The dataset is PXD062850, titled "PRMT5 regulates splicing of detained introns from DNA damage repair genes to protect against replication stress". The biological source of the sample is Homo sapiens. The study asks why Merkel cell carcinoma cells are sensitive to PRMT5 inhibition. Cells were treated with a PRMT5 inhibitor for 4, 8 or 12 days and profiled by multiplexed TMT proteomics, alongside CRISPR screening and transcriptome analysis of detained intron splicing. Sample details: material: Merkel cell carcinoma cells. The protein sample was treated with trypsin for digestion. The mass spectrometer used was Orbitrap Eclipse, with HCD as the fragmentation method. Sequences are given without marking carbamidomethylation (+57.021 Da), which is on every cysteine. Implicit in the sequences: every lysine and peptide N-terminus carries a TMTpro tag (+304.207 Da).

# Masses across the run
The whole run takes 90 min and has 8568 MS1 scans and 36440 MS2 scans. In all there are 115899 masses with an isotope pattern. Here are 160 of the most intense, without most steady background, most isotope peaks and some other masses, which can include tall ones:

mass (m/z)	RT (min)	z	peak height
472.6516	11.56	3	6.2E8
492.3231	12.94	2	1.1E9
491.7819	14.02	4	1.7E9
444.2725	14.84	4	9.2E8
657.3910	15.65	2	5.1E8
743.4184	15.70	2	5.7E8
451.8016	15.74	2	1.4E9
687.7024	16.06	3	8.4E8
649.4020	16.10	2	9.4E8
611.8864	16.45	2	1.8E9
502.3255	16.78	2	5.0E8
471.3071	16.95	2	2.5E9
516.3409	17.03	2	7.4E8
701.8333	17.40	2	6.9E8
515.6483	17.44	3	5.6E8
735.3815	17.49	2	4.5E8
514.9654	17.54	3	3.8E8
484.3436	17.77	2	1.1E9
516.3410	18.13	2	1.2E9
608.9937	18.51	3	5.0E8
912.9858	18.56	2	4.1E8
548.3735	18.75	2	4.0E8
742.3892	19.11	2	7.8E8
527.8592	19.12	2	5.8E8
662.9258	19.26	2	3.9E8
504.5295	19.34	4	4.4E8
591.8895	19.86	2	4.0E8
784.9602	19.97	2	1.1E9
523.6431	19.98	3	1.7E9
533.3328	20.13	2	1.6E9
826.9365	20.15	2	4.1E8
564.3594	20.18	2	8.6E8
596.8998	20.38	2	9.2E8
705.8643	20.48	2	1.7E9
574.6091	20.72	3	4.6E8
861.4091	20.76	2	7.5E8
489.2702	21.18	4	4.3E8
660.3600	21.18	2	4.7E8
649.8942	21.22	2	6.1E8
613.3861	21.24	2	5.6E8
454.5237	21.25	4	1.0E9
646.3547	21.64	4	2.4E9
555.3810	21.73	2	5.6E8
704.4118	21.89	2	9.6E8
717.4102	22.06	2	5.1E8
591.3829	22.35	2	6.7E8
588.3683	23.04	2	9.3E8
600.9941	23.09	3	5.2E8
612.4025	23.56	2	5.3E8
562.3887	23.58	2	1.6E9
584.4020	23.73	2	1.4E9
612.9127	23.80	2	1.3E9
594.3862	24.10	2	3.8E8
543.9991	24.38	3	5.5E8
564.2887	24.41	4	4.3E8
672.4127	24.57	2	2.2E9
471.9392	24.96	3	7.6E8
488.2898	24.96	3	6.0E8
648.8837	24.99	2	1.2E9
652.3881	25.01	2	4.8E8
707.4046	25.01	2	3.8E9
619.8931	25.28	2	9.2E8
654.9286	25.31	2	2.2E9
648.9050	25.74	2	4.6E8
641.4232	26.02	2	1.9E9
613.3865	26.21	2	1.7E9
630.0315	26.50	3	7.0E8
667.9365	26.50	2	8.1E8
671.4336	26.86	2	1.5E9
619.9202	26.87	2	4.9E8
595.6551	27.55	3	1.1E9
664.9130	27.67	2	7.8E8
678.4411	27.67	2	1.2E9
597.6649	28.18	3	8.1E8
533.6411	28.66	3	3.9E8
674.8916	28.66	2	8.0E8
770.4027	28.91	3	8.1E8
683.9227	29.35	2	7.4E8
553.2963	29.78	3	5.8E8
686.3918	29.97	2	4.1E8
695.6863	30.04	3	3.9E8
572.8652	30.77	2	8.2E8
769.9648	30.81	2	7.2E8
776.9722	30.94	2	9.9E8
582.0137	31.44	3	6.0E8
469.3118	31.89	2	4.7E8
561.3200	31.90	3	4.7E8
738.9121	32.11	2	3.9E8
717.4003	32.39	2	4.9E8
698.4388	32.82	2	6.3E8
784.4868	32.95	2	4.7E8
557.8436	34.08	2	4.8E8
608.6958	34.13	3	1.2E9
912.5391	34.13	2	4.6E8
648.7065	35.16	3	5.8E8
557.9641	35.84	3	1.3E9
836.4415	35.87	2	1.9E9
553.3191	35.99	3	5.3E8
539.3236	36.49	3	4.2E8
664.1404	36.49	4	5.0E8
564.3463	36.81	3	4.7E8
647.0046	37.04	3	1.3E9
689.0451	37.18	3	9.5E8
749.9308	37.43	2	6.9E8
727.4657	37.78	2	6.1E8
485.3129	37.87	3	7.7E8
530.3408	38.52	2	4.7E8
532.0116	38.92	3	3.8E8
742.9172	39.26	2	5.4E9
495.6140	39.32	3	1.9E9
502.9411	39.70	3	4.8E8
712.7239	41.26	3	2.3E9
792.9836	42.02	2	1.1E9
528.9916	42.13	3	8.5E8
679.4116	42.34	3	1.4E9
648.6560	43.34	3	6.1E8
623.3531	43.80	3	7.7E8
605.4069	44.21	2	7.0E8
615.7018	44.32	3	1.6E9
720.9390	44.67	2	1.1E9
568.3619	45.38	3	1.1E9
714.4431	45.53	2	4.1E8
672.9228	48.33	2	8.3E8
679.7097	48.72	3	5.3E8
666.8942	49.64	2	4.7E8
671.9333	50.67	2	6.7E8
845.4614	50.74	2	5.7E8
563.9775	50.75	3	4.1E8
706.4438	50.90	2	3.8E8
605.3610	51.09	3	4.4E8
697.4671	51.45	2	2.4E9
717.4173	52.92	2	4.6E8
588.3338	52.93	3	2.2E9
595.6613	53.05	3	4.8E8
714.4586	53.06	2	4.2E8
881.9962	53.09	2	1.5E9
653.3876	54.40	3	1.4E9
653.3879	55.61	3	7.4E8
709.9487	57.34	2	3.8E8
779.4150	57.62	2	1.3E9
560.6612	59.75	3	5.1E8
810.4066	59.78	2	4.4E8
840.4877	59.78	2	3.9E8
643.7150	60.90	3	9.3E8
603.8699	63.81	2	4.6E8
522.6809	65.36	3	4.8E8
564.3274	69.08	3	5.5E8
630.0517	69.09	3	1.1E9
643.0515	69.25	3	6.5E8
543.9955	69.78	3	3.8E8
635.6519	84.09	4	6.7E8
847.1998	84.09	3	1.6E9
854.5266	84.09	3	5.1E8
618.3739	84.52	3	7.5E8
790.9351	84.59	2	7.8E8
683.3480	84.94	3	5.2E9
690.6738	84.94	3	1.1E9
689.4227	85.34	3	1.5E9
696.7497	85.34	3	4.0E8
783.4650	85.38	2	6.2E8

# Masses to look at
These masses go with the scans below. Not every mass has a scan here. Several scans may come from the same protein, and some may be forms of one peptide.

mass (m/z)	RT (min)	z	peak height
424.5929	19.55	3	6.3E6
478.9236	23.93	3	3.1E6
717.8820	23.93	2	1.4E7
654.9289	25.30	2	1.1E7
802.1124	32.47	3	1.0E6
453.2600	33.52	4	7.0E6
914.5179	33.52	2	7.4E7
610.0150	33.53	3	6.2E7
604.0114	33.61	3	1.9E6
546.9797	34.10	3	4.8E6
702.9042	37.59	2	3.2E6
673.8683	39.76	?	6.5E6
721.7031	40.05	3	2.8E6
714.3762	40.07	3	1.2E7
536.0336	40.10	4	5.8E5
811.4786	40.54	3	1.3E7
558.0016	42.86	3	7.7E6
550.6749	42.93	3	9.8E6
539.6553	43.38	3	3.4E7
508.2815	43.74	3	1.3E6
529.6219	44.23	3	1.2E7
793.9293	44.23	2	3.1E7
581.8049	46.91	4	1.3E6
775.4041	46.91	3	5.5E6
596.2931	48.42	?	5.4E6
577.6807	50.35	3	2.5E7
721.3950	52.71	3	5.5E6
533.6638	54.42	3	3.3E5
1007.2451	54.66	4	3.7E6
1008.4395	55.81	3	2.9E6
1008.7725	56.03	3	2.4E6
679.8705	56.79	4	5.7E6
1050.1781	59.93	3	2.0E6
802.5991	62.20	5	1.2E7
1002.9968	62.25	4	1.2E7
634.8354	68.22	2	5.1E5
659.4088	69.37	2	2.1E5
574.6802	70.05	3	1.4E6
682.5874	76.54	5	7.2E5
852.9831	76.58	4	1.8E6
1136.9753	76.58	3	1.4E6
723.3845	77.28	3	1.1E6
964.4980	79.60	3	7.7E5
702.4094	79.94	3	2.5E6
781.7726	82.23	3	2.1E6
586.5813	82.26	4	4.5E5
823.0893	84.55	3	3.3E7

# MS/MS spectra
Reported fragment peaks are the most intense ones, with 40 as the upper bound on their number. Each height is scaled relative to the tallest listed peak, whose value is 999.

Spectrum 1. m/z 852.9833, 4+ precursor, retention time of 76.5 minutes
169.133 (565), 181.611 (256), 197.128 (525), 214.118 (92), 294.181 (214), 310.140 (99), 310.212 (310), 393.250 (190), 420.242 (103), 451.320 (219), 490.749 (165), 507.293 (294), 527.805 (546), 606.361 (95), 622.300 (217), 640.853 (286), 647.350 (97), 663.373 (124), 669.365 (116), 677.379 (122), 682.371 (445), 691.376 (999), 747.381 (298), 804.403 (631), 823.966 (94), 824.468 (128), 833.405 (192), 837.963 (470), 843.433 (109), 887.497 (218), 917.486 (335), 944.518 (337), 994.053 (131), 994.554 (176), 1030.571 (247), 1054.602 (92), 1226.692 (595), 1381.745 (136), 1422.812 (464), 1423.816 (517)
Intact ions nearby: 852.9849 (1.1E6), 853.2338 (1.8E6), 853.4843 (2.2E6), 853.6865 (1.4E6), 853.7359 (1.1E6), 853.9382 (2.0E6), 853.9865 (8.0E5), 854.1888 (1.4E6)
Possible peptides:
  DSDKPETPPVVNVPVPVLIGPISGMSR, probability 0.99
Annotation: 691.376 -> b7^2+; 804.403 -> y8; 1226.692 -> y12; 169.133 -> internal PV-CO; 527.805 -> b4^2+; 197.128 -> internal PV; 1423.816 -> y14 isotope; 837.963 -> b10^2+; 1422.812 -> y14; 682.371 -> b7-H2O^2+; 944.518 -> b12^2+; 917.486 -> y9; 310.212 -> internal PVL; 747.381 -> y7; 507.293 -> internal PPVVN; 640.853 -> b6^2+; 1030.571 -> y10; 887.497 -> b11^2+; 622.300 -> b3; 294.181 -> internal PPV; 393.250 -> internal PPVV; 994.554 -> b13^2+ isotope; 1381.745 -> b7; 994.053 -> b13^2+; 420.242 -> b1; 606.361 -> internal PPVVNV; 214.118 -> internal VN; 1054.602 -> b4

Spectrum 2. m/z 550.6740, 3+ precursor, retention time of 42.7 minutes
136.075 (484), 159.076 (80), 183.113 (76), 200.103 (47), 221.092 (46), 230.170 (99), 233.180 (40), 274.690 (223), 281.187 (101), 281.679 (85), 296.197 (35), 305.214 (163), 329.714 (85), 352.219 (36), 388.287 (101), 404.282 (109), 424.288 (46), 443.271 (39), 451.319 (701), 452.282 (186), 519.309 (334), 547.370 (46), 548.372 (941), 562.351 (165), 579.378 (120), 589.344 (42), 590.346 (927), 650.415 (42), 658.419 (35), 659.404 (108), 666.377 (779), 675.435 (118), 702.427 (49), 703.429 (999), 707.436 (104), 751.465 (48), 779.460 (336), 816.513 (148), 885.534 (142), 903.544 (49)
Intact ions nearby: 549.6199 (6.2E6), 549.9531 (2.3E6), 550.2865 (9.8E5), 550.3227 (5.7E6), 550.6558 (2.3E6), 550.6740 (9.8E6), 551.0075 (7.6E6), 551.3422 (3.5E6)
Possible peptides:
  VDALLSAQPK, probability 0.99
Annotation: 703.429 -> b4; 548.372 -> y2; 590.346 -> b3; 451.319 -> y1; 519.309 -> b2; 274.690 -> y2^2+; 562.351 -> a3; 305.214 -> tag ion; 816.513 -> b5; 885.534 -> b6-H2O; 675.435 -> a4; 404.282 -> b1; 659.404 -> y3-NH3; 159.076 -> internal SA; 903.544 -> b6; 200.103 -> internal AQ; 658.419 -> y3-H2O

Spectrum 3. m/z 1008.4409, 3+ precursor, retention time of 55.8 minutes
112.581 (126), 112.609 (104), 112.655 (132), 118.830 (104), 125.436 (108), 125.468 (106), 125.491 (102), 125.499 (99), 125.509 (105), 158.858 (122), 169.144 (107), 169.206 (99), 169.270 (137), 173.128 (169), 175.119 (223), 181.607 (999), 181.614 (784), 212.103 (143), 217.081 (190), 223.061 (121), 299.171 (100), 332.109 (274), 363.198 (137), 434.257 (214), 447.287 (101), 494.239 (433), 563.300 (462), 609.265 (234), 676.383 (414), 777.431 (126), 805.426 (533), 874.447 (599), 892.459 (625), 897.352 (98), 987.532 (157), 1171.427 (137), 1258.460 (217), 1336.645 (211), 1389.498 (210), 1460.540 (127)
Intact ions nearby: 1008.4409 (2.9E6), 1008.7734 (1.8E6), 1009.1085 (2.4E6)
Possible peptides:
  EELESISEDVQAMSNCCQDMTSR, probability 0.99
Annotation: 892.459 -> b5; 874.447 -> b5-H2O; 805.426 -> b4; 563.300 -> b2; 494.239 -> y4; 676.383 -> b3; 332.109 -> internal SED; 609.265 -> y5; 175.119 -> y1; 1258.460 -> y10; 434.257 -> b1; 1336.645 -> b9; 1389.498 -> y11; 217.081 -> internal ES; 987.532 -> b6-H2O; 1171.427 -> y9; 363.198 -> y3; 1460.540 -> y12; 777.431 -> a4; 299.171 -> internal VQA; 897.352 -> y7

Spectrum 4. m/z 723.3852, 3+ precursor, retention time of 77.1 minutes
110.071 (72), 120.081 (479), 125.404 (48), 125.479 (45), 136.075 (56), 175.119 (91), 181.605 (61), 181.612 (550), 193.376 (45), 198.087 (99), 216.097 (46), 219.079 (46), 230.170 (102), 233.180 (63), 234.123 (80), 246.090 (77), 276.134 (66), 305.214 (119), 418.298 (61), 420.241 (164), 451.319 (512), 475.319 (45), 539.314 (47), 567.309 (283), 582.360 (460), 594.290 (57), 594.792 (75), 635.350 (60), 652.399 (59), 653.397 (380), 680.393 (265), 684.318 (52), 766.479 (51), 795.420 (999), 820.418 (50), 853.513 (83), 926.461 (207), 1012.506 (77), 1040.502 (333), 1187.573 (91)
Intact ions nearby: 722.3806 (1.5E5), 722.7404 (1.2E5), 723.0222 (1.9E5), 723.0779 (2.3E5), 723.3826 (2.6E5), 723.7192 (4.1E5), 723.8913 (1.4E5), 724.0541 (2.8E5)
Possible peptides:
  DFLDMNFQSLAMK, probability 0.99
Annotation: 795.420 -> b4; 451.319 -> y1; 120.081 -> imm F; 582.360 -> y2; 653.397 -> y3; 1040.502 -> b6; 567.309 -> b2; 680.393 -> b3; 926.461 -> b5; 420.241 -> b1; 305.214 -> tag ion; 198.087 -> internal QS-H2O; 1187.573 -> b7; 853.513 -> y5; 246.090 -> internal MN; 1012.506 -> a6; 276.134 -> internal FQ; 652.399 -> a3; 766.479 -> y4; 539.314 -> a2; 216.097 -> internal QS

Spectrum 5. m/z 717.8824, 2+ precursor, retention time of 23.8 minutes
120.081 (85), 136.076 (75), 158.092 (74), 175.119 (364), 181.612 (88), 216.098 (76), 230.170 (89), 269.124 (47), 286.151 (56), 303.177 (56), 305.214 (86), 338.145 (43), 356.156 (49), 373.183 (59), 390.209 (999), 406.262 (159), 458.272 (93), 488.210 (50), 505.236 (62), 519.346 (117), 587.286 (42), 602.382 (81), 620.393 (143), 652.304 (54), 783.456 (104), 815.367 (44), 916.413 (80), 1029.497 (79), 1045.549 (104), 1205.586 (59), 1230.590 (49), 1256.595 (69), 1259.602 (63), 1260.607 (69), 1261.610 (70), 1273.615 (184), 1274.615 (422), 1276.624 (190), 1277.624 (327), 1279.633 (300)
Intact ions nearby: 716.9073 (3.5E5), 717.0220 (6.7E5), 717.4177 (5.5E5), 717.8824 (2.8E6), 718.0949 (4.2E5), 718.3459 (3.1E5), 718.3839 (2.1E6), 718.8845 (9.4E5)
Possible peptides:
  TITYFDSQR, probability 0.99
Annotation: 390.209 -> y3; 175.119 -> y1; 406.262 -> b1; 620.393 -> b3; 519.346 -> b2; 783.456 -> b4; 1045.549 -> b6; 305.214 -> tag ion; 120.081 -> imm F; 602.382 -> b3-H2O; 916.413 -> y7; 1029.497 -> y8; 216.098 -> internal SQ; 136.076 -> imm Y; 158.092 -> y1-NH3; 505.236 -> y4; 373.183 -> y3-NH3; 303.177 -> y2; 286.151 -> y2-NH3; 652.304 -> y5; 488.210 -> y4-NH3; 815.367 -> y6

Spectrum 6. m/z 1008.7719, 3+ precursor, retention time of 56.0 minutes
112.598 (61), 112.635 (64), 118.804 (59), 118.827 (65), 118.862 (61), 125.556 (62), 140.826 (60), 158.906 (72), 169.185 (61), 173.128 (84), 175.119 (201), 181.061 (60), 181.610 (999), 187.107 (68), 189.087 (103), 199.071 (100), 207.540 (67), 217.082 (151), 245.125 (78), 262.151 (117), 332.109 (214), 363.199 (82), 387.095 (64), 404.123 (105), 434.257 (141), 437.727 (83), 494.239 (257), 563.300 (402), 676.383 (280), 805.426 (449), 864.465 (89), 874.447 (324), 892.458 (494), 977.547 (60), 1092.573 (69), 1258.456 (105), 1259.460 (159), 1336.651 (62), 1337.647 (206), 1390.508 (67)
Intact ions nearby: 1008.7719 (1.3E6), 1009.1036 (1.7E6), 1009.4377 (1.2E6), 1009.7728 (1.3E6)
Possible peptides:
  EELESISEDVQAMSNCCQDMTSR as its M+1 isotope, probability 0.95
Annotation: 892.458 -> b5; 805.426 -> b4; 563.300 -> b2; 874.447 -> b5-H2O; 676.383 -> b3; 494.239 -> y4; 332.109 -> internal SED; 1337.647 -> b9 isotope; 175.119 -> y1; 1259.460 -> y10 isotope; 217.082 -> internal ES; 434.257 -> b1; 262.151 -> y2; 404.123 -> internal CQD; 1258.456 -> y10; 189.087 -> internal TS; 199.071 -> internal ES-H2O; 864.465 -> a5; 363.199 -> y3; 245.125 -> y2-NH3; 1092.573 -> b7; 1336.651 -> b9

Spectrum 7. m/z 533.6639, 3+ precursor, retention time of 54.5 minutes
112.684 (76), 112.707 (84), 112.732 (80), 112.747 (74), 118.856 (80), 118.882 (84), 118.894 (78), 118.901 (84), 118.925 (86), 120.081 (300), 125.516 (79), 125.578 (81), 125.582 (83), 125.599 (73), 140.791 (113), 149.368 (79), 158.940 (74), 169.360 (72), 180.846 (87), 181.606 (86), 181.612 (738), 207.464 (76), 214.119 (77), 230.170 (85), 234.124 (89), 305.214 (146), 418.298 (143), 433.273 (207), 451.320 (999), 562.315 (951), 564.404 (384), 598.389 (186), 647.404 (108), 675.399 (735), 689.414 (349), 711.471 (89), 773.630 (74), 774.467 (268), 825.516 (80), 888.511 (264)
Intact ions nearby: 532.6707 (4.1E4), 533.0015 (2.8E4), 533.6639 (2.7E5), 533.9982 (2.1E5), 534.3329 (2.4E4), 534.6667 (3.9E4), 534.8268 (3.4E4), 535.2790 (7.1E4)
Possible peptides:
  QELVNFLK, probability 0.99
Annotation: 451.320 -> y1; 562.315 -> b2; 675.399 -> b3; 564.404 -> y2; 120.081 -> imm F; 774.467 -> b4; 888.511 -> b5; 433.273 -> b1; 305.214 -> tag ion; 647.404 -> a3; 711.471 -> y3; 825.516 -> y4; 214.119 -> internal VN

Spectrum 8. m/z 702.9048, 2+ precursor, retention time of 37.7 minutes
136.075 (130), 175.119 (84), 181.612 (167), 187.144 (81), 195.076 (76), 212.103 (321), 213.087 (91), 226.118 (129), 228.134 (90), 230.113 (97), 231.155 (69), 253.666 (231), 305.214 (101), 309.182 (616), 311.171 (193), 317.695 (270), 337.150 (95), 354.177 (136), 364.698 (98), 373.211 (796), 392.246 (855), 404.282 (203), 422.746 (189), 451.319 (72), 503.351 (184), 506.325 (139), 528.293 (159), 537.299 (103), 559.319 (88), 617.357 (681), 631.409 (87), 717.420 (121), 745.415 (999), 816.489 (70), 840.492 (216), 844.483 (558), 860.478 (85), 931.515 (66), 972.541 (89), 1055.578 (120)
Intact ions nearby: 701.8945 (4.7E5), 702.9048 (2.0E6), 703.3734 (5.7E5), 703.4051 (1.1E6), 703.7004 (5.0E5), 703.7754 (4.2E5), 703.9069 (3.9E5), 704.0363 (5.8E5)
Possible peptides:
  SPQQVQTLLS, probability 0.80
Annotation: 745.415 -> b4; 392.246 -> b1; 617.357 -> b3; 844.483 -> b5; 354.177 -> internal PQQ; 717.420 -> a4; 1055.578 -> b7-H2O; 305.214 -> tag ion; 972.541 -> b6; 816.489 -> a5

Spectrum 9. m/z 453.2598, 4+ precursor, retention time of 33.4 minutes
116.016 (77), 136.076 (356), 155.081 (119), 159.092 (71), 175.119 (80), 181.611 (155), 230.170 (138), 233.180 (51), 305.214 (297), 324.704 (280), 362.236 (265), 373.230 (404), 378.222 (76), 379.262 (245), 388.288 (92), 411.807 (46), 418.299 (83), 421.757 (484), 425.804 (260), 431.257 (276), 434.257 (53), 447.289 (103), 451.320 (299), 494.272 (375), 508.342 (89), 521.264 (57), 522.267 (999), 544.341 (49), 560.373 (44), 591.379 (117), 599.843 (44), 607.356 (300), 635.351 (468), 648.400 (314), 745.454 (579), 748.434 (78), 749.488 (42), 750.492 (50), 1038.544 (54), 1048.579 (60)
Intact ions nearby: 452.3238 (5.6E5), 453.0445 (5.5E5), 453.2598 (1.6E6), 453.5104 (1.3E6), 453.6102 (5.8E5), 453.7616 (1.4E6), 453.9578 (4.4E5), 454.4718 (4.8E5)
Possible peptides:
  GCLLYGPPGT[Dehydrated]GK, probability 0.90
Annotation: 522.267 -> b2; 745.454 -> y5; 421.757 -> y6^2+; 635.351 -> b3; 373.230 -> y5^2+; 494.272 -> a2; 136.076 -> imm Y; 648.400 -> y4; 607.356 -> a3; 451.320 -> y1; 305.214 -> tag ion; 324.704 -> y4^2+; 362.236 -> b1; 155.081 -> internal GP; 591.379 -> y3; 508.342 -> y2; 748.434 -> b4

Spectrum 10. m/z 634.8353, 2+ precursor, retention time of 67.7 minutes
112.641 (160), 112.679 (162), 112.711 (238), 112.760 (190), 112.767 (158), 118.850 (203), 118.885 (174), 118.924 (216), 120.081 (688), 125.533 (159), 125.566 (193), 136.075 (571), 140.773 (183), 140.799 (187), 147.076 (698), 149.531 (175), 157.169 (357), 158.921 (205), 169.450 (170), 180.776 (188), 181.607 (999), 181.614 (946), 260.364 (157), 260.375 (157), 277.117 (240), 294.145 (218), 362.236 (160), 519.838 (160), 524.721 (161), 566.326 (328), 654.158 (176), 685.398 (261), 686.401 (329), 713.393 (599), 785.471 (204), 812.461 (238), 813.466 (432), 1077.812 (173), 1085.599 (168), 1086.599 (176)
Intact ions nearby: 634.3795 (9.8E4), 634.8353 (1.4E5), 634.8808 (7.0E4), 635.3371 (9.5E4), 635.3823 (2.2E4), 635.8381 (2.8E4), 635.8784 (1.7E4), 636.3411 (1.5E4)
Possible peptides:
  GFGFVYFQ, probability 0.99
Annotation: 147.076 -> y1; 120.081 -> imm F; 713.393 -> b4; 136.075 -> imm Y; 566.326 -> b3; 685.398 -> a4; 277.117 -> y2-NH3; 812.461 -> b5; 294.145 -> y2; 362.236 -> b1

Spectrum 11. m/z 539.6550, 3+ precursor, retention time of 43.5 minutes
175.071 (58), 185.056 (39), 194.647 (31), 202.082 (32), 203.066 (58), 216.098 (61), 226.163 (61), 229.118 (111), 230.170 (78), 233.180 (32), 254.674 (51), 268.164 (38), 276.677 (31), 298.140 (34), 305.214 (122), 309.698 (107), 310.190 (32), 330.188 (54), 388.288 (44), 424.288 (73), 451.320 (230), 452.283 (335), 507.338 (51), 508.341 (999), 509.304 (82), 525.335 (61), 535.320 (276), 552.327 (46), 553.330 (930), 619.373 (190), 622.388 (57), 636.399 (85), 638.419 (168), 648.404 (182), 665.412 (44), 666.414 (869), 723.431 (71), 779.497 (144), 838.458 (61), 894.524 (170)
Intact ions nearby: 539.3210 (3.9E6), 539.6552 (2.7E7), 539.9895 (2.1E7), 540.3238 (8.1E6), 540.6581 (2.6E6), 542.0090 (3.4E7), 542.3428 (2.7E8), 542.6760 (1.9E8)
Possible peptides:
  FTILDSQGK, probability 0.99
Annotation: 508.341 -> y2; 553.330 -> b2; 666.414 -> b3; 452.283 -> b1; 535.320 -> b2-H2O; 451.320 -> y1; 619.373 -> y3-NH3; 648.404 -> b3-H2O; 894.524 -> b5; 638.419 -> a3; 779.497 -> b4; 305.214 -> tag ion; 229.118 -> internal LD; 636.399 -> y3; 424.288 -> a1; 723.431 -> y4; 838.458 -> y5; 226.163 -> y1^2+; 216.098 -> internal SQ; 525.335 -> a2; 175.071 -> internal DS-CO; 203.066 -> internal DS; 254.674 -> y2^2+; 185.056 -> internal DS-H2O; 310.190 -> y3-NH3^2+

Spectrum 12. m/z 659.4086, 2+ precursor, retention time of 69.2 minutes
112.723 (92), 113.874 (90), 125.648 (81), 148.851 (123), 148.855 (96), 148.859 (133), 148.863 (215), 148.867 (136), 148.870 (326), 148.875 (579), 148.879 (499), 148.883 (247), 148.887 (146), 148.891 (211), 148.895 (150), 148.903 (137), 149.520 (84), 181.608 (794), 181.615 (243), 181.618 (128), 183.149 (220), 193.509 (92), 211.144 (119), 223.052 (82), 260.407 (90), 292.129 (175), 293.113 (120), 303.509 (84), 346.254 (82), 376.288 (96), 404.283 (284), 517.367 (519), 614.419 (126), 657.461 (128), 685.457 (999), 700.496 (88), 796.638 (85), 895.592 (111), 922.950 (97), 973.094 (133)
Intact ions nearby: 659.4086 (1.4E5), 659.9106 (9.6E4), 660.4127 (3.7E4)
Possible peptides:
  VLPAPILQY, probability 0.98
Annotation: 685.457 -> b4; 517.367 -> b2; 404.283 -> b1; 292.129 -> y2-H2O; 657.461 -> a4; 614.419 -> b3; 293.113 -> y2-NH3; 895.592 -> b6; 376.288 -> a1

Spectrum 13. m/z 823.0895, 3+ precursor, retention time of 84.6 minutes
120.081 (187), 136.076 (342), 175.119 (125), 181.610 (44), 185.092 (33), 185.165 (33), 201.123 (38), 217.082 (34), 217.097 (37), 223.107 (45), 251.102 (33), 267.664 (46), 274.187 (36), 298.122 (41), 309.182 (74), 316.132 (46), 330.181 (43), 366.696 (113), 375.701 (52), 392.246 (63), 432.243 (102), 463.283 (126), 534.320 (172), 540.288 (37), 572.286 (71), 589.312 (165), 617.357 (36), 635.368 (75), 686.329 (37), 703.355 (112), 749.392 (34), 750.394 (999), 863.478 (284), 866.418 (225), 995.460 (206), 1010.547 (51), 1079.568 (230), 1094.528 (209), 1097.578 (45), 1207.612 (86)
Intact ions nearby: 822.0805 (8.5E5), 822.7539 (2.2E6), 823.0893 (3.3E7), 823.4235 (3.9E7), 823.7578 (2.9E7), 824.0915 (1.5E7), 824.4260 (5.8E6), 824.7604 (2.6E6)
Possible peptides:
  SAATDIFSYLVEYNPSMVR, probability 0.99
Annotation: 750.394 -> b5; 136.076 -> imm Y; 863.478 -> b6; 1079.568 -> b8-H2O; 866.418 -> y7; 1094.528 -> y9; 995.460 -> y8; 120.081 -> imm F; 534.320 -> b3; 589.312 -> y5; 463.283 -> b2; 175.119 -> y1; 703.355 -> y6; 1207.612 -> y10; 635.368 -> b4; 572.286 -> y5-NH3; 392.246 -> b1; 1010.547 -> b7; 316.132 -> internal PSM; 1097.578 -> b8; 223.107 -> internal SY-CO; 298.122 -> internal PSM-H2O; 686.329 -> y6-NH3; 617.357 -> b4-H2O; 274.187 -> y2; 217.082 -> internal TD; 185.092 -> internal PS; 251.102 -> internal SY

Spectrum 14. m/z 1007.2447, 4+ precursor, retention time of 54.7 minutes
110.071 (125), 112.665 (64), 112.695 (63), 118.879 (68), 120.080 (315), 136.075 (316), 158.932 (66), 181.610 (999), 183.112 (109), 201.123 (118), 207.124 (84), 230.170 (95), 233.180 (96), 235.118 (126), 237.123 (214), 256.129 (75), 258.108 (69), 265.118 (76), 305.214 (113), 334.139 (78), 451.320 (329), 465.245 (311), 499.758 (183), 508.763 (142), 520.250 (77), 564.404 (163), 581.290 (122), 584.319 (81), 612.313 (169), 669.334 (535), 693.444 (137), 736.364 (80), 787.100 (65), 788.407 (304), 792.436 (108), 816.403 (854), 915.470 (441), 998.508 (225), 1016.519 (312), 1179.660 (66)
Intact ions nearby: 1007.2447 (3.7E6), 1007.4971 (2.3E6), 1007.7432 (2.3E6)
Possible peptides:
  CFGFVTYSNVEEADAAM[Oxidation]AASPHAVDGNTVELK as its M+1 isotope, probability 0.85
Annotation: 816.403 -> b4; 669.334 -> b3; 915.470 -> b5; 451.320 -> y1; 136.075 -> imm Y; 120.080 -> imm F; 1016.519 -> b6; 465.245 -> b1; 788.407 -> a4; 998.508 -> b6-H2O; 237.123 -> internal TY-CO; 612.313 -> b2; 564.404 -> y2; 693.444 -> y3; 235.118 -> internal PH; 110.071 -> imm H; 201.123 -> internal VT; 305.214 -> tag ion; 183.112 -> internal VT-H2O; 792.436 -> y12^2+; 207.124 -> internal PH-CO; 584.319 -> a2; 520.250 -> internal PHAVD; 265.118 -> internal TY; 256.129 -> internal ASP; 258.108 -> internal ADA; 1179.660 -> y8

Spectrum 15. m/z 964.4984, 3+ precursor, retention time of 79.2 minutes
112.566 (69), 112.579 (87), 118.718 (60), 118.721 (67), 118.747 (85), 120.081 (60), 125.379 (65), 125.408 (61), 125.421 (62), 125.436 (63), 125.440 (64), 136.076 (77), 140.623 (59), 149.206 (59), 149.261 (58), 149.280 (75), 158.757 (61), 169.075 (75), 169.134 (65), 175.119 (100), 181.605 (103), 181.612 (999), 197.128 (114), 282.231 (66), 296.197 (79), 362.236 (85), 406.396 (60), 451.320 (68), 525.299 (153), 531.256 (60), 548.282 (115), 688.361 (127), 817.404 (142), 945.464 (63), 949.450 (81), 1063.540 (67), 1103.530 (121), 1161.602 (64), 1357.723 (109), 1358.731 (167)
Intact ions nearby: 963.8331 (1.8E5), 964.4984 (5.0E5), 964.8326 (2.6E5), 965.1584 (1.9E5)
Possible peptides:
  GYYEQTGVGPLPVVLFNGM[Oxidation]PFER as its M+1 isotope, probability 0.90
Annotation: 1358.731 -> y12-CH4SO isotope; 525.299 -> b2; 817.404 -> b4; 688.361 -> b3; 1103.530 -> b7; 548.282 -> y4; 1357.723 -> y12-CH4SO; 175.119 -> y1; 362.236 -> b1; 949.450 -> y8-CH4SO; 296.197 -> internal PVV; 136.076 -> imm Y; 1161.602 -> y10-CH4SO; 945.464 -> b5; 120.081 -> imm F; 531.256 -> y4-NH3

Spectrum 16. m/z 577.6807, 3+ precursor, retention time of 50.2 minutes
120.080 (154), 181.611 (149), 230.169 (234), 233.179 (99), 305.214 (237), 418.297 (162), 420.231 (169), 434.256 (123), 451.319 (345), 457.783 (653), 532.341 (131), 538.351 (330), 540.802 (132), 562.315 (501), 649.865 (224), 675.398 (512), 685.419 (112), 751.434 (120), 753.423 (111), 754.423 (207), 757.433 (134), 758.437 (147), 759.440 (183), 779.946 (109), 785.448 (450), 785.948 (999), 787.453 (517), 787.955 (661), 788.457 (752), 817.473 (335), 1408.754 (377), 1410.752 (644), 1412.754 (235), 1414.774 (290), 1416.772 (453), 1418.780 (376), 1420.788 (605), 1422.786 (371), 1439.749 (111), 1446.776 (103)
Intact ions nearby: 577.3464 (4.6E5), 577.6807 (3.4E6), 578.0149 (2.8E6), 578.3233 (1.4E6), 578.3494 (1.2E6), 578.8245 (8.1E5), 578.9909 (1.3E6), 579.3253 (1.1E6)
Possible peptides: no reliable match

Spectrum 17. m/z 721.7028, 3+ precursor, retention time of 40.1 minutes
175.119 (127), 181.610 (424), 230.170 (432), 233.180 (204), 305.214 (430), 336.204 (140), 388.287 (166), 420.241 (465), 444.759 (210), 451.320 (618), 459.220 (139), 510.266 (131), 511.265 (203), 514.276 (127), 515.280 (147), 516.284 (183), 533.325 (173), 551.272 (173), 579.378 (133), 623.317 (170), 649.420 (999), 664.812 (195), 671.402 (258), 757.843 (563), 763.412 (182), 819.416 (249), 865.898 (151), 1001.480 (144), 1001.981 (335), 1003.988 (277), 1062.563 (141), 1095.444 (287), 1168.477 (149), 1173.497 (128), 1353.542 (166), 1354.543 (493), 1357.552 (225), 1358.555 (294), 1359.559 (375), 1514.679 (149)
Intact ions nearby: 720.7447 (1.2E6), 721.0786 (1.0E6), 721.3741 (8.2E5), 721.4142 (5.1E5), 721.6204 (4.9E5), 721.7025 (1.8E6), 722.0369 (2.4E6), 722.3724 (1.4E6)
Possible peptides: none found

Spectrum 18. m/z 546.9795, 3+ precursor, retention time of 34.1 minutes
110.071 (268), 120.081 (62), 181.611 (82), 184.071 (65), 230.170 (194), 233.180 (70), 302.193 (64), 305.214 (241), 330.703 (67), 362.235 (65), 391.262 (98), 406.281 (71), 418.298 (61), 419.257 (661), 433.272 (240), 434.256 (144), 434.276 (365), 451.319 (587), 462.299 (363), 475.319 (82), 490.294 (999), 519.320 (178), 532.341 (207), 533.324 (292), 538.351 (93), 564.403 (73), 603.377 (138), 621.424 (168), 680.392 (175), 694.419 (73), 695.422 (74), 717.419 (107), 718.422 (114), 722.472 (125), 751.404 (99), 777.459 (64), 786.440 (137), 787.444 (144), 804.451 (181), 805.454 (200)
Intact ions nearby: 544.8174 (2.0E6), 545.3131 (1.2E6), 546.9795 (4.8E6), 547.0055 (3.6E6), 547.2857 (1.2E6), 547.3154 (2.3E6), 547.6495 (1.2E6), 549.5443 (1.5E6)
Possible peptides:
  LDFHQGWK, probability 0.98
Annotation: 451.319 -> y1; 533.324 -> b2; 110.071 -> imm H; 305.214 -> tag ion; 805.454 -> y4-NH3; 680.392 -> b3; 694.419 -> y3; 120.081 -> imm F; 418.298 -> b1
Likely also present: GIGAGGSITGLK [z=3] - 475.319 -> b2; 532.341 -> b3; 564.403 -> y2; 603.377 -> b4; 621.424 -> y3; 717.419 -> b6; 722.472 -> y4; 804.451 -> b7

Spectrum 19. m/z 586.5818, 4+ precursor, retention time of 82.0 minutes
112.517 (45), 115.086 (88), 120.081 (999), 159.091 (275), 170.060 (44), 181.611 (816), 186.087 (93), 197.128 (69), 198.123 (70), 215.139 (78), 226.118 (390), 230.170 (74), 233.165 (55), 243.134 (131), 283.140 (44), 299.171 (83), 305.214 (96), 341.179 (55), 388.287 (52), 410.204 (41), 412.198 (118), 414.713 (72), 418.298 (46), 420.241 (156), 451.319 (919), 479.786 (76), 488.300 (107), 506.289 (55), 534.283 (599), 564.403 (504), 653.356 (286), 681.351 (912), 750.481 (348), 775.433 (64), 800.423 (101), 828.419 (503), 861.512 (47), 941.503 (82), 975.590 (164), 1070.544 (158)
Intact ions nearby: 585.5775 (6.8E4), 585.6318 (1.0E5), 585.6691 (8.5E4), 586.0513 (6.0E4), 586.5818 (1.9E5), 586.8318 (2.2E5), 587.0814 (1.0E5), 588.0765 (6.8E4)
Possible peptides:
  DNFFIELGQPQWLK, probability 0.99
Annotation: 120.081 -> imm F; 451.319 -> y1; 681.351 -> b3; 534.283 -> b2; 564.403 -> y2; 828.419 -> b4; 226.118 -> internal QP; 750.481 -> y3; 653.356 -> a3; 159.091 -> imm W; 975.590 -> y5; 1070.544 -> b6; 420.241 -> b1; 243.134 -> internal IE; 412.198 -> internal PQW; 488.300 -> y5^2+; 800.423 -> a4; 305.214 -> tag ion; 186.087 -> internal GQ; 299.171 -> internal LGQ; 941.503 -> b5; 215.139 -> internal IE-CO; 479.786 -> y5-NH3^2+; 198.123 -> internal QP-CO; 506.289 -> a2; 861.512 -> y4-NH3; 283.140 -> internal GQP

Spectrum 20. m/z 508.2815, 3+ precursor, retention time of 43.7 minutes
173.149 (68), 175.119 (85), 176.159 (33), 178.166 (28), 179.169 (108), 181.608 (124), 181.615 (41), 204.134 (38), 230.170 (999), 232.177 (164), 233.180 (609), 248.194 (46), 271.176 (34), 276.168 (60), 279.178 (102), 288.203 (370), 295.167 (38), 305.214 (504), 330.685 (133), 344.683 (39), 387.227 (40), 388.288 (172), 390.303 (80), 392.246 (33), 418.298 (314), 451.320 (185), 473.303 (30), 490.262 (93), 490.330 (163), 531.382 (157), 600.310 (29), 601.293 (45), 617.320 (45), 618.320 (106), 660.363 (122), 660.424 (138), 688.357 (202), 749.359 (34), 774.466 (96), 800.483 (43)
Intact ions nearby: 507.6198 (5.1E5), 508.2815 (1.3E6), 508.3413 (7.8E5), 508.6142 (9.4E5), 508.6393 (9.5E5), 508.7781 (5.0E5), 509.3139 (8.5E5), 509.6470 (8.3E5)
Possible peptides:
  LLENMQSDLR, probability 0.99
Annotation: 305.214 -> tag ion; 288.203 -> y2; 418.298 -> b1; 531.382 -> b2; 660.424 -> b3; 618.320 -> y5; 774.466 -> b4; 490.262 -> y4; 175.119 -> y1; 390.303 -> a1; 601.293 -> y5-NH3; 749.359 -> y6; 271.176 -> y2-NH3; 600.310 -> y5-H2O

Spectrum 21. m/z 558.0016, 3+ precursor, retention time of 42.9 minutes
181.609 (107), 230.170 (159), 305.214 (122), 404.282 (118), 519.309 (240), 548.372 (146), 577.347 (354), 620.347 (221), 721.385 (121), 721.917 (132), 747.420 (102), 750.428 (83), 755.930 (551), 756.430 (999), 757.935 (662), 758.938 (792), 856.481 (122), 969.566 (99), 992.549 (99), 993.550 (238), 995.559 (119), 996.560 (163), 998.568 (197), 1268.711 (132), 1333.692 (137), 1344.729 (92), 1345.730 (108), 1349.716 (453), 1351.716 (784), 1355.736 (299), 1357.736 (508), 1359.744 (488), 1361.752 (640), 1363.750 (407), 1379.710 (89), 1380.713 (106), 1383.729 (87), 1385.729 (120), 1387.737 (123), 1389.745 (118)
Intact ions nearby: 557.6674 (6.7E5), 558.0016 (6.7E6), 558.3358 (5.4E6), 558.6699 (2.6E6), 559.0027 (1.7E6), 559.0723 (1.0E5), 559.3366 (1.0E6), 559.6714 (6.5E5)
Possible peptides: unknown

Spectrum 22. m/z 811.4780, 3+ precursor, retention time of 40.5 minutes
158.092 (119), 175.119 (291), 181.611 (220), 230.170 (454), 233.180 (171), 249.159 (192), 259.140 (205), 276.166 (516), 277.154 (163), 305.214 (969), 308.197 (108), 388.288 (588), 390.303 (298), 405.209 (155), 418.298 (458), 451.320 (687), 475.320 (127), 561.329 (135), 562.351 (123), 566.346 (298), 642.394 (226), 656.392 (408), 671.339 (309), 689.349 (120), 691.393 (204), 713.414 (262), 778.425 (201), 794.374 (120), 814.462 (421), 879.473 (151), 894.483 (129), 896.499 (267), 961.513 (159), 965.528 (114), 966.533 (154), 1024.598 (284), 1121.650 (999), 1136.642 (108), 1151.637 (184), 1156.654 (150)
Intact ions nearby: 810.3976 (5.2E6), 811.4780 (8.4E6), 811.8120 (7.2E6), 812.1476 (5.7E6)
Possible peptides:
  IGSESTKPPITFDK, probability 0.99
Annotation: 1121.650 -> y7; 305.214 -> tag ion; 451.320 -> y1; 418.298 -> b1; 814.462 -> y4; 656.392 -> b7^2+; 671.339 -> internal PPITFD; 566.346 -> y2; 390.303 -> a1; 1024.598 -> y6; 713.414 -> y3; 691.393 -> b4; 778.425 -> b5; 879.473 -> b6; 561.329 -> y7^2+; 475.320 -> b2; 562.351 -> b3; 308.197 -> internal PPI

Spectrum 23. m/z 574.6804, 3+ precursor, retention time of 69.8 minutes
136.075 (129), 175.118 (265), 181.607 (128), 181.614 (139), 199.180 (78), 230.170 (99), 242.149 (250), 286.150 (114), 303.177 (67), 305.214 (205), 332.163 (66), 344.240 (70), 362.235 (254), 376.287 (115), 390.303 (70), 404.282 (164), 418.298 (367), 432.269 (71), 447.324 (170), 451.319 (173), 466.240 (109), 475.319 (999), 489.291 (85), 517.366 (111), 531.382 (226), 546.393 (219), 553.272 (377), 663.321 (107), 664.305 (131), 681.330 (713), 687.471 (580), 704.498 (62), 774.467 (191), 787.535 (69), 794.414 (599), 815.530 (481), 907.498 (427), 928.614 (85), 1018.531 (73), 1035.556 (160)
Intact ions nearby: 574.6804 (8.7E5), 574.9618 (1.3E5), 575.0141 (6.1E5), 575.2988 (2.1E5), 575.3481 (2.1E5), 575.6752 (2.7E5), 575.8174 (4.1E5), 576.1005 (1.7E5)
Possible peptides:
  GLVLQLIQSYQR, probability 0.99
Annotation: 475.319 -> b2; 681.330 -> y5; 794.414 -> y6; 687.471 -> b4; 815.530 -> b5; 907.498 -> y7; 553.272 -> y4; 175.118 -> y1; 362.235 -> b1; 242.149 -> internal LQ; 546.393 -> a3; 305.214 -> tag ion; 447.324 -> a2; 1035.556 -> y8; 664.305 -> y5-NH3; 136.075 -> imm Y; 286.150 -> y2-NH3; 466.240 -> y3; 663.321 -> y5-H2O; 928.614 -> b6; 1018.531 -> y8-NH3; 787.535 -> a5; 303.177 -> y2; 332.163 -> y5-H2O^2+

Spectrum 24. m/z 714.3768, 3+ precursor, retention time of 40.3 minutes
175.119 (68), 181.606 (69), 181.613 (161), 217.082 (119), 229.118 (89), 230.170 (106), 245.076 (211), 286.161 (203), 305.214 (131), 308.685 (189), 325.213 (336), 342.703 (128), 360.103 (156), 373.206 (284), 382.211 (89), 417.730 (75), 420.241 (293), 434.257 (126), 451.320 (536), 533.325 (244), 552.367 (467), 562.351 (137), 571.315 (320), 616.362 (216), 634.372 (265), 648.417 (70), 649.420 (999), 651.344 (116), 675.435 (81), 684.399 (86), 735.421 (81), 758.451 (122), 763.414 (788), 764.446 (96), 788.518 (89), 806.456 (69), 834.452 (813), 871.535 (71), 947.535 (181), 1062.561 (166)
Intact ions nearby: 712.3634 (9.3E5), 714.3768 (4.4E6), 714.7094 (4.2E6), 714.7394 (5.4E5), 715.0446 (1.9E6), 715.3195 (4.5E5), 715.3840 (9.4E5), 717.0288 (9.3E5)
Possible peptides:
  DLTEALDEDADPTK, probability 0.99
Annotation: 649.420 -> y3; 834.452 -> b5; 763.414 -> b4; 451.320 -> y1; 552.367 -> y2; 325.213 -> y3^2+; 420.241 -> b1; 634.372 -> b3; 533.325 -> b2; 616.362 -> b3-H2O; 245.076 -> internal DE; 947.535 -> b6; 1062.561 -> b7; 360.103 -> internal DED; 305.214 -> tag ion; 217.082 -> internal DE-CO; 764.446 -> y4; 229.118 -> internal LD; 735.421 -> a4; 806.456 -> a5

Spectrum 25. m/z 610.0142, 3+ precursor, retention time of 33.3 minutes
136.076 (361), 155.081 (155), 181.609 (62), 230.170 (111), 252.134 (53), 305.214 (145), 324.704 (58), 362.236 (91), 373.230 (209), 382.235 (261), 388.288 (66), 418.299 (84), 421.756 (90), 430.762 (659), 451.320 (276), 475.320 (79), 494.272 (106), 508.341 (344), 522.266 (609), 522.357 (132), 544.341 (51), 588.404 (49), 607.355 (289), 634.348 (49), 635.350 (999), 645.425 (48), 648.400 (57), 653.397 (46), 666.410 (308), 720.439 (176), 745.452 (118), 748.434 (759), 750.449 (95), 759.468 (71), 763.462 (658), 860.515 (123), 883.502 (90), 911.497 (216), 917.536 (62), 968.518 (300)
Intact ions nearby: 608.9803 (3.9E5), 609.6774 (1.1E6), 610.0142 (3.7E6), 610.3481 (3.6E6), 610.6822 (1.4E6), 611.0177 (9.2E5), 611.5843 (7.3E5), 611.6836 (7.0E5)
Against scan 9, the neutral mass is about 18.01 Da heavier. Recurring here: that scan's b1, b2, b3, b4, y1 and y2. Shifted by that mass, divided by the ion's charge: scan 9's y4 to 666.410, y5 to 763.462, y5^2+ to 382.235, y6^2+ to 430.762.
Possible peptides:
  GCLLYGPPGTGK, probability 0.99
Annotation: 635.350 -> b3; 748.434 -> b4; 430.762 -> y6^2+; 763.462 -> y5; 522.266 -> b2; 136.076 -> imm Y; 508.341 -> y2; 666.410 -> y4; 968.518 -> b6; 607.355 -> a3; 451.320 -> y1; 382.235 -> y5^2+; 911.497 -> b5; 373.230 -> y5-H2O^2+; 720.439 -> a4; 155.081 -> internal GP; 305.214 -> tag ion; 860.515 -> y6; 745.452 -> y5-H2O; 494.272 -> a2; 362.236 -> b1; 883.502 -> a5; 421.756 -> y6-H2O^2+; 917.536 -> y7; 324.704 -> y4-H2O^2+; 648.400 -> y4-H2O; 252.134 -> internal GPP

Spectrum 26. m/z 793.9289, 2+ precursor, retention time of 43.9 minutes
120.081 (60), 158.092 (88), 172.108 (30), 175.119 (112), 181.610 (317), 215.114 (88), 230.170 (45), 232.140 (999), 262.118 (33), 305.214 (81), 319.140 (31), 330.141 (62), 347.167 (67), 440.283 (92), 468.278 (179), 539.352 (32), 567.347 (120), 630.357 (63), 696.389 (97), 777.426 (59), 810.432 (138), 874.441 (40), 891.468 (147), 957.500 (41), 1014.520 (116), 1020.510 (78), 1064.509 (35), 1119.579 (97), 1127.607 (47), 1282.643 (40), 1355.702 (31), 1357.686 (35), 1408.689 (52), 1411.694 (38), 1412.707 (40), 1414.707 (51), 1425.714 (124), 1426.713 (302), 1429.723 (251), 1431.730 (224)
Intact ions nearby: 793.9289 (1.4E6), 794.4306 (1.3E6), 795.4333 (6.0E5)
Possible peptides:
  YVENFGLIDGR, probability 0.99
Annotation: 232.140 -> y2; 468.278 -> b1; 891.468 -> y8; 810.432 -> b4; 567.347 -> b2; 1014.520 -> b6; 175.119 -> y1; 1119.579 -> y10; 696.389 -> b3; 440.283 -> a1; 215.114 -> y2-NH3; 158.092 -> y1-NH3; 305.214 -> tag ion; 1020.510 -> y9; 347.167 -> y3; 630.357 -> y6; 330.141 -> y3-NH3; 120.081 -> imm F; 777.426 -> y7; 1127.607 -> b7; 957.500 -> b5; 874.441 -> y8-NH3; 262.118 -> internal NF; 539.352 -> a2; 319.140 -> internal NFG

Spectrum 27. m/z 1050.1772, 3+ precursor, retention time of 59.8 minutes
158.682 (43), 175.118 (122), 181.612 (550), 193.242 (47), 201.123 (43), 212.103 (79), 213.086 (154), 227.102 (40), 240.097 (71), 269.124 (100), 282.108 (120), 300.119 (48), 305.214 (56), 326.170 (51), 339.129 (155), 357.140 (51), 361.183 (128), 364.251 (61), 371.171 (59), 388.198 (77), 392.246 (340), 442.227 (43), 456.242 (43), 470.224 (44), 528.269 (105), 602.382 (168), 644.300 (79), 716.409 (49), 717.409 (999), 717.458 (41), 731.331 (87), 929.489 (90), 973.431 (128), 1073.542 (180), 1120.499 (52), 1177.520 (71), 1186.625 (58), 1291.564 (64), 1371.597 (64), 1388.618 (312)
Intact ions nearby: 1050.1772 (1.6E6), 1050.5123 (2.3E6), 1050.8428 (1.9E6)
Possible peptides:
  SPLDPDSGLLSCTLPNGFGGQSGPEGER, probability 0.99
Annotation: 717.409 -> b4; 392.246 -> b1; 1388.618 -> y14; 1073.542 -> b8; 602.382 -> b3; 213.086 -> internal DP; 361.183 -> y3; 973.431 -> y10; 175.118 -> y1; 282.108 -> internal PDS-H2O; 269.124 -> internal PNG; 929.489 -> b6; 731.331 -> y7; 212.103 -> internal PN; 644.300 -> y6; 1177.520 -> y12; 1371.597 -> y14-NH3; 1291.564 -> y13; 364.251 -> a1; 1186.625 -> b9; 305.214 -> tag ion; 1120.499 -> y11; 357.140 -> internal PDSG; 326.170 -> internal PLD; 300.119 -> internal PDS; 470.224 -> internal PDSGL; 201.123 -> internal LS; 227.102 -> internal PE

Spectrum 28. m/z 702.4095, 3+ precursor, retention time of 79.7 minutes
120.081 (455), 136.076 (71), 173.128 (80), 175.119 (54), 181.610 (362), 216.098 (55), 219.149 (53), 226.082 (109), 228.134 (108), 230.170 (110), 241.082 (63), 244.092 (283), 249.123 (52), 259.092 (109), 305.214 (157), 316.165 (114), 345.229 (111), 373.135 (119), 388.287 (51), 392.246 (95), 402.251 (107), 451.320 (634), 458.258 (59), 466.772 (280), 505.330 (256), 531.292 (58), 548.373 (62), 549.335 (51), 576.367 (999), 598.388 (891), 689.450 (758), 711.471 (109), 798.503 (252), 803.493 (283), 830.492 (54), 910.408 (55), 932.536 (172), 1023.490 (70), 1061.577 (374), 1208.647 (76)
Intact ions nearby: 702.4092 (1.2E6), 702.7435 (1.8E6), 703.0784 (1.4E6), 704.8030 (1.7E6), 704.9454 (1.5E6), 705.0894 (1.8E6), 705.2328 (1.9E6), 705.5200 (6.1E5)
Possible peptides:
  SLAINEEFVSIFK, probability 0.99
Annotation: 576.367 -> b3; 598.388 -> y2; 689.450 -> b4; 451.320 -> y1; 120.081 -> imm F; 1061.577 -> b7; 803.493 -> b5; 244.092 -> internal NE; 505.330 -> b2; 798.503 -> y4; 932.536 -> b6; 305.214 -> tag ion; 373.135 -> internal NEE; 226.082 -> internal NE-H2O; 711.471 -> y3; 259.092 -> internal EE; 228.134 -> internal IN; 392.246 -> b1; 1208.647 -> b8; 241.082 -> internal EE-H2O; 548.373 -> a3; 216.098 -> internal NE-CO

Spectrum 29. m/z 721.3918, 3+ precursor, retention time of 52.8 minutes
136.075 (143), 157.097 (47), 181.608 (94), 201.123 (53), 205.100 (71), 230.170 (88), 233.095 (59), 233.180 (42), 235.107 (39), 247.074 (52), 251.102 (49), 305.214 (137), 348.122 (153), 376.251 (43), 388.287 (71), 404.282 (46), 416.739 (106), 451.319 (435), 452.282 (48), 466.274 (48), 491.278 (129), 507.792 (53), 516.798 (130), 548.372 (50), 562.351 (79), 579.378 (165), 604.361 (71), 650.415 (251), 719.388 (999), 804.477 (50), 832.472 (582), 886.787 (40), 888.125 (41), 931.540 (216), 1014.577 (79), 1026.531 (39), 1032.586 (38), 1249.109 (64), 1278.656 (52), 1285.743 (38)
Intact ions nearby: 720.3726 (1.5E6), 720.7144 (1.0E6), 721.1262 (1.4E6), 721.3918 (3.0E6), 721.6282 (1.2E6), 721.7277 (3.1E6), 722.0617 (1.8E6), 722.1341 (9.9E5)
Possible peptides:
  ADLDIVTMDYAAQK, probability 0.99
Annotation: 719.388 -> b4; 832.472 -> b5; 451.319 -> y1; 650.415 -> y3; 931.540 -> b6; 579.378 -> y2; 348.122 -> internal TMD; 136.075 -> imm Y; 305.214 -> tag ion; 491.278 -> b2; 1014.577 -> b7-H2O; 562.351 -> y2-NH3; 205.100 -> internal TM-CO; 604.361 -> b3; 233.095 -> internal TM; 201.123 -> internal VT; 1278.656 -> b9; 247.074 -> internal MD; 804.477 -> a5; 376.251 -> b1; 235.107 -> internal YA; 1032.586 -> b7

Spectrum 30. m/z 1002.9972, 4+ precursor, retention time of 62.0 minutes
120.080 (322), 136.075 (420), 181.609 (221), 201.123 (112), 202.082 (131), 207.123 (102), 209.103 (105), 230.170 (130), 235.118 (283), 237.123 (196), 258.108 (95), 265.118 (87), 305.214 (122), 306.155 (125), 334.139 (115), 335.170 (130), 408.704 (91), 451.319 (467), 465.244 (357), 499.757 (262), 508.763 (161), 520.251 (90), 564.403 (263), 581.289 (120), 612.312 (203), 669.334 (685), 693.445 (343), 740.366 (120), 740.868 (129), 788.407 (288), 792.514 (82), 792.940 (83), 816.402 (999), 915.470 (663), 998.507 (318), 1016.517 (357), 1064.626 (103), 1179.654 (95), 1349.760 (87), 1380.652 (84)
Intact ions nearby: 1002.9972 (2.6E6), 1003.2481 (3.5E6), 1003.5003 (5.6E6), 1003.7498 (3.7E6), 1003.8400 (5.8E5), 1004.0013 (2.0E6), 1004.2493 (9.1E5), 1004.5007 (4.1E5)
Possible peptides:
  CFGFVTYSNVEEADAAMAASPHAVDGNTVELK, probability 0.90
Annotation: 816.402 -> b4; 669.334 -> b3; 915.470 -> b5; 451.319 -> y1; 136.075 -> imm Y; 1016.517 -> b6; 465.244 -> b1; 693.445 -> y3; 120.080 -> imm F; 788.407 -> a4; 235.118 -> internal PH; 564.403 -> y2; 612.312 -> b2; 237.123 -> internal TY-CO; 202.082 -> internal SN; 306.155 -> internal PHA; 305.214 -> tag ion; 201.123 -> internal VT; 209.103 -> internal HA; 1064.626 -> y7; 207.123 -> internal PH-CO; 258.108 -> internal ADA; 1179.654 -> y8; 520.251 -> internal PHAVD; 1349.760 -> y10; 265.118 -> internal TY; 1380.652 -> b9; 792.514 -> y4

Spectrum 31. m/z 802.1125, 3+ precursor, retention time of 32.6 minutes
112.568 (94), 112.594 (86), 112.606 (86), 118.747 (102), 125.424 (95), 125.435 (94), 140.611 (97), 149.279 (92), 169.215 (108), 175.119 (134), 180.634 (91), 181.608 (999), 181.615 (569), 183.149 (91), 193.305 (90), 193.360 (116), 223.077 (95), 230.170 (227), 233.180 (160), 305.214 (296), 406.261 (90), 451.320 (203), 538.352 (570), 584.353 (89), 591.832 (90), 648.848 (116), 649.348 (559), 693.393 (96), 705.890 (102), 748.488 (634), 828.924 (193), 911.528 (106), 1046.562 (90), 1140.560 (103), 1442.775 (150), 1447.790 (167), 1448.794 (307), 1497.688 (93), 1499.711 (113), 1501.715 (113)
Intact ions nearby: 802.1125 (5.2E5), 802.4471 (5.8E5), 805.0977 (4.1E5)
Possible peptides:
  TKNDDDIMDPISK, probability 0.99
Annotation: 748.488 -> y4; 538.352 -> y2; 649.348 -> b6^2+; 305.214 -> tag ion; 451.320 -> y1; 828.924 -> b9^2+; 705.890 -> b7^2+; 406.261 -> b1; 591.832 -> b5^2+

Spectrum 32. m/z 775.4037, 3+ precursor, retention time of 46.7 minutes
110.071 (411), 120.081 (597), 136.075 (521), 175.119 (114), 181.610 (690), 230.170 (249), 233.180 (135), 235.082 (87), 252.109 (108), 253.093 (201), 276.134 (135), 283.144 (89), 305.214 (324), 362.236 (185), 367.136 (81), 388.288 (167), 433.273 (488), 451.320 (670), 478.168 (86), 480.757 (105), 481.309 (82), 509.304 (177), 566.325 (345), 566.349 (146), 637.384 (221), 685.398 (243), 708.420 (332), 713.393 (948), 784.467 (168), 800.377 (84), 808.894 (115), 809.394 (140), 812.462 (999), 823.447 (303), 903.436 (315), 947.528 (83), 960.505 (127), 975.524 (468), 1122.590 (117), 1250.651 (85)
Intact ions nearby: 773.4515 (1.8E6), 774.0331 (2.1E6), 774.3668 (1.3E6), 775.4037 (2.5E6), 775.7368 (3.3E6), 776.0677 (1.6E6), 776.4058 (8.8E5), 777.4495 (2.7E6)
Relative to scan 10, the neutral mass is about 1055.53 Da heavier. Shared peaks include that scan's b1, b3, b4 and b5.
Possible peptides:
  GFGFVYFQNHDAADK, probability 0.99
Annotation: 812.462 -> b5; 713.393 -> b4; 451.320 -> y1; 120.081 -> imm F; 136.075 -> imm Y; 975.524 -> b6; 110.071 -> imm H; 566.325 -> b3; 708.420 -> y4; 305.214 -> tag ion; 823.447 -> y5; 685.398 -> a4; 637.384 -> y3; 253.093 -> internal HD; 362.236 -> b1; 509.304 -> b2; 784.467 -> a5; 566.349 -> y2; 809.394 -> b11^2+ isotope; 276.134 -> internal FQ; 960.505 -> y6; 1122.590 -> b7; 808.894 -> b11^2+; 252.109 -> internal NH; 480.757 -> y6^2+; 1250.651 -> b8; 800.377 -> b11-NH3^2+; 947.528 -> a6; 481.309 -> a2; 367.136 -> internal NHD

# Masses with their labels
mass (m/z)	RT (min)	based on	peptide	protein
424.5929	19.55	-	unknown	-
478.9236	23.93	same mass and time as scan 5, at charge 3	TITYFDSQR	SENP3
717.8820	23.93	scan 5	TITYFDSQR	SENP3
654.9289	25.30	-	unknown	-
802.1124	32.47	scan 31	TKNDDDIMDPISK	PPP4R3A
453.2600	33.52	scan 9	GCLLYGPPGT[Dehydrated]GK	PSMC6
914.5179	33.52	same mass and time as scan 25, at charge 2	GCLLYGPPGTGK	PSMC6
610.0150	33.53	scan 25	GCLLYGPPGTGK	PSMC6
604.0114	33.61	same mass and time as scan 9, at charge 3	GCLLYGPPGT[Dehydrated]GK	PSMC6
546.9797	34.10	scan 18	LDFHQGWK	SENP3
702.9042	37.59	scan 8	SPQQVQTLLS (uncertain)	COG6, if the peptide is right
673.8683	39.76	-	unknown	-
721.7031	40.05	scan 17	unknown	-
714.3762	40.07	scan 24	DLTEALDEDADPTK	BAZ1A
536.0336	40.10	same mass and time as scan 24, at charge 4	DLTEALDEDADPTK	BAZ1A
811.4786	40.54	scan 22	IGSESTKPPITFDK	MON2
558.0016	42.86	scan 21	unknown	-
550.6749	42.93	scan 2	VDALLSAQPK	UGGT1
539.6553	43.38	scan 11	FTILDSQGK	UGGT1
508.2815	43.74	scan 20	LLENMQSDLR	MON2
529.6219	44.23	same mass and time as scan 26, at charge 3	YVENFGLIDGR	SPCS2
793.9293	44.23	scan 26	YVENFGLIDGR	SPCS2
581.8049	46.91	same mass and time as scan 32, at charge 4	GFGFVYFQNHDAADK	HNRNPA0
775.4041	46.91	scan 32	GFGFVYFQNHDAADK	HNRNPA0
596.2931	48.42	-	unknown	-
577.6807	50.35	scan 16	unknown	-
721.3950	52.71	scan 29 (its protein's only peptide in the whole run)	ADLDIVTMDYAAQK	PUS3 (rests on one peptide)
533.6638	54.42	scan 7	QELVNFLK	PPP4R3A
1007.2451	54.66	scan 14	CFGFVTYSNVEEADAAM[Oxidation]AASPHAVDGNTVELK as its M+1 isotope	HNRNPA0
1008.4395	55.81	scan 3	EELESISEDVQAMSNCCQDMTSR	COG6
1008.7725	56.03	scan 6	EELESISEDVQAMSNCCQDMTSR as its M+1 isotope	COG6
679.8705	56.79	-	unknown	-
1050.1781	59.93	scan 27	SPLDPDSGLLSCTLPNGFGGQSGPEGER	SENP3
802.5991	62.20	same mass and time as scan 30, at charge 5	CFGFVTYSNVEEADAAMAASPHAVDGNTVELK	HNRNPA0
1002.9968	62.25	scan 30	CFGFVTYSNVEEADAAMAASPHAVDGNTVELK	HNRNPA0
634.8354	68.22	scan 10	GFGFVYFQ	HNRNPA0
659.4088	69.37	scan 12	VLPAPILQY	AGO1
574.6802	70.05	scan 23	GLVLQLIQSYQR	SENP3
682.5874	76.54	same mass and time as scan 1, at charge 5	DSDKPETPPVVNVPVPVLIGPISGMSR	MON2
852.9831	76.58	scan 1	DSDKPETPPVVNVPVPVLIGPISGMSR	MON2
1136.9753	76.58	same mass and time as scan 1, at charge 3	DSDKPETPPVVNVPVPVLIGPISGMSR	MON2
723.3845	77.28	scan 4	DFLDMNFQSLAMK	PPP1R13L
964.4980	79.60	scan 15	GYYEQTGVGPLPVVLFNGM[Oxidation]PFER as its M+1 isotope	UGGT1
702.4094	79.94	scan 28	SLAINEEFVSIFK	COG6
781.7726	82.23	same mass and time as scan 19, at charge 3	DNFFIELGQPQWLK	SLC8A2
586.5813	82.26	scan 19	DNFFIELGQPQWLK	SLC8A2
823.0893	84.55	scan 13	SAATDIFSYLVEYNPSMVR	PPP4R3A

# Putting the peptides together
- Scans 1, 20 and 22: 3 peptides of Protein MON2 homolog (MON2, Q7Z3U7). These scans cover residues 13-22, 1181-1207 and 1250-1263 of its 1717 residues.
- Scans 2, 11 and 15: 3 peptides of UDP-glucose:glycoprotein glucosyltransferase 1 (UGGT1, Q9NYU2). These scans cover residues 621-643, 723-731 and 950-959 of its 1555 residues.
- Scans 3, 6 and 28: 2 peptides of Conserved oligomeric Golgi complex subunit 6 (COG6, Q9Y2V7). These scans cover residues 83-95 and 99-121 of its 657 residues. Scan 8 may belong here too.
- Scans 5, 18, 23 and 27: 4 peptides of Sentrin-specific protease 3 (SENP3, Q9H4L4). These scans cover residues 232-259, 358-369, 477-485 and 509-516 of its 574 residues.
- Scans 7, 13 and 31: 3 peptides of Serine/threonine-protein phosphatase 4 regulatory subunit 3A (PPP4R3A, Q6IN85). These scans cover residues 329-336, 379-397 and 703-715 of its 833 residues.
- Scans 10, 14, 30 and 32: 3 peptides of Heterogeneous nuclear ribonucleoprotein A0 (HNRNPA0, Q13151). These scans cover residues 49-80 and 140-154 of its 305 residues.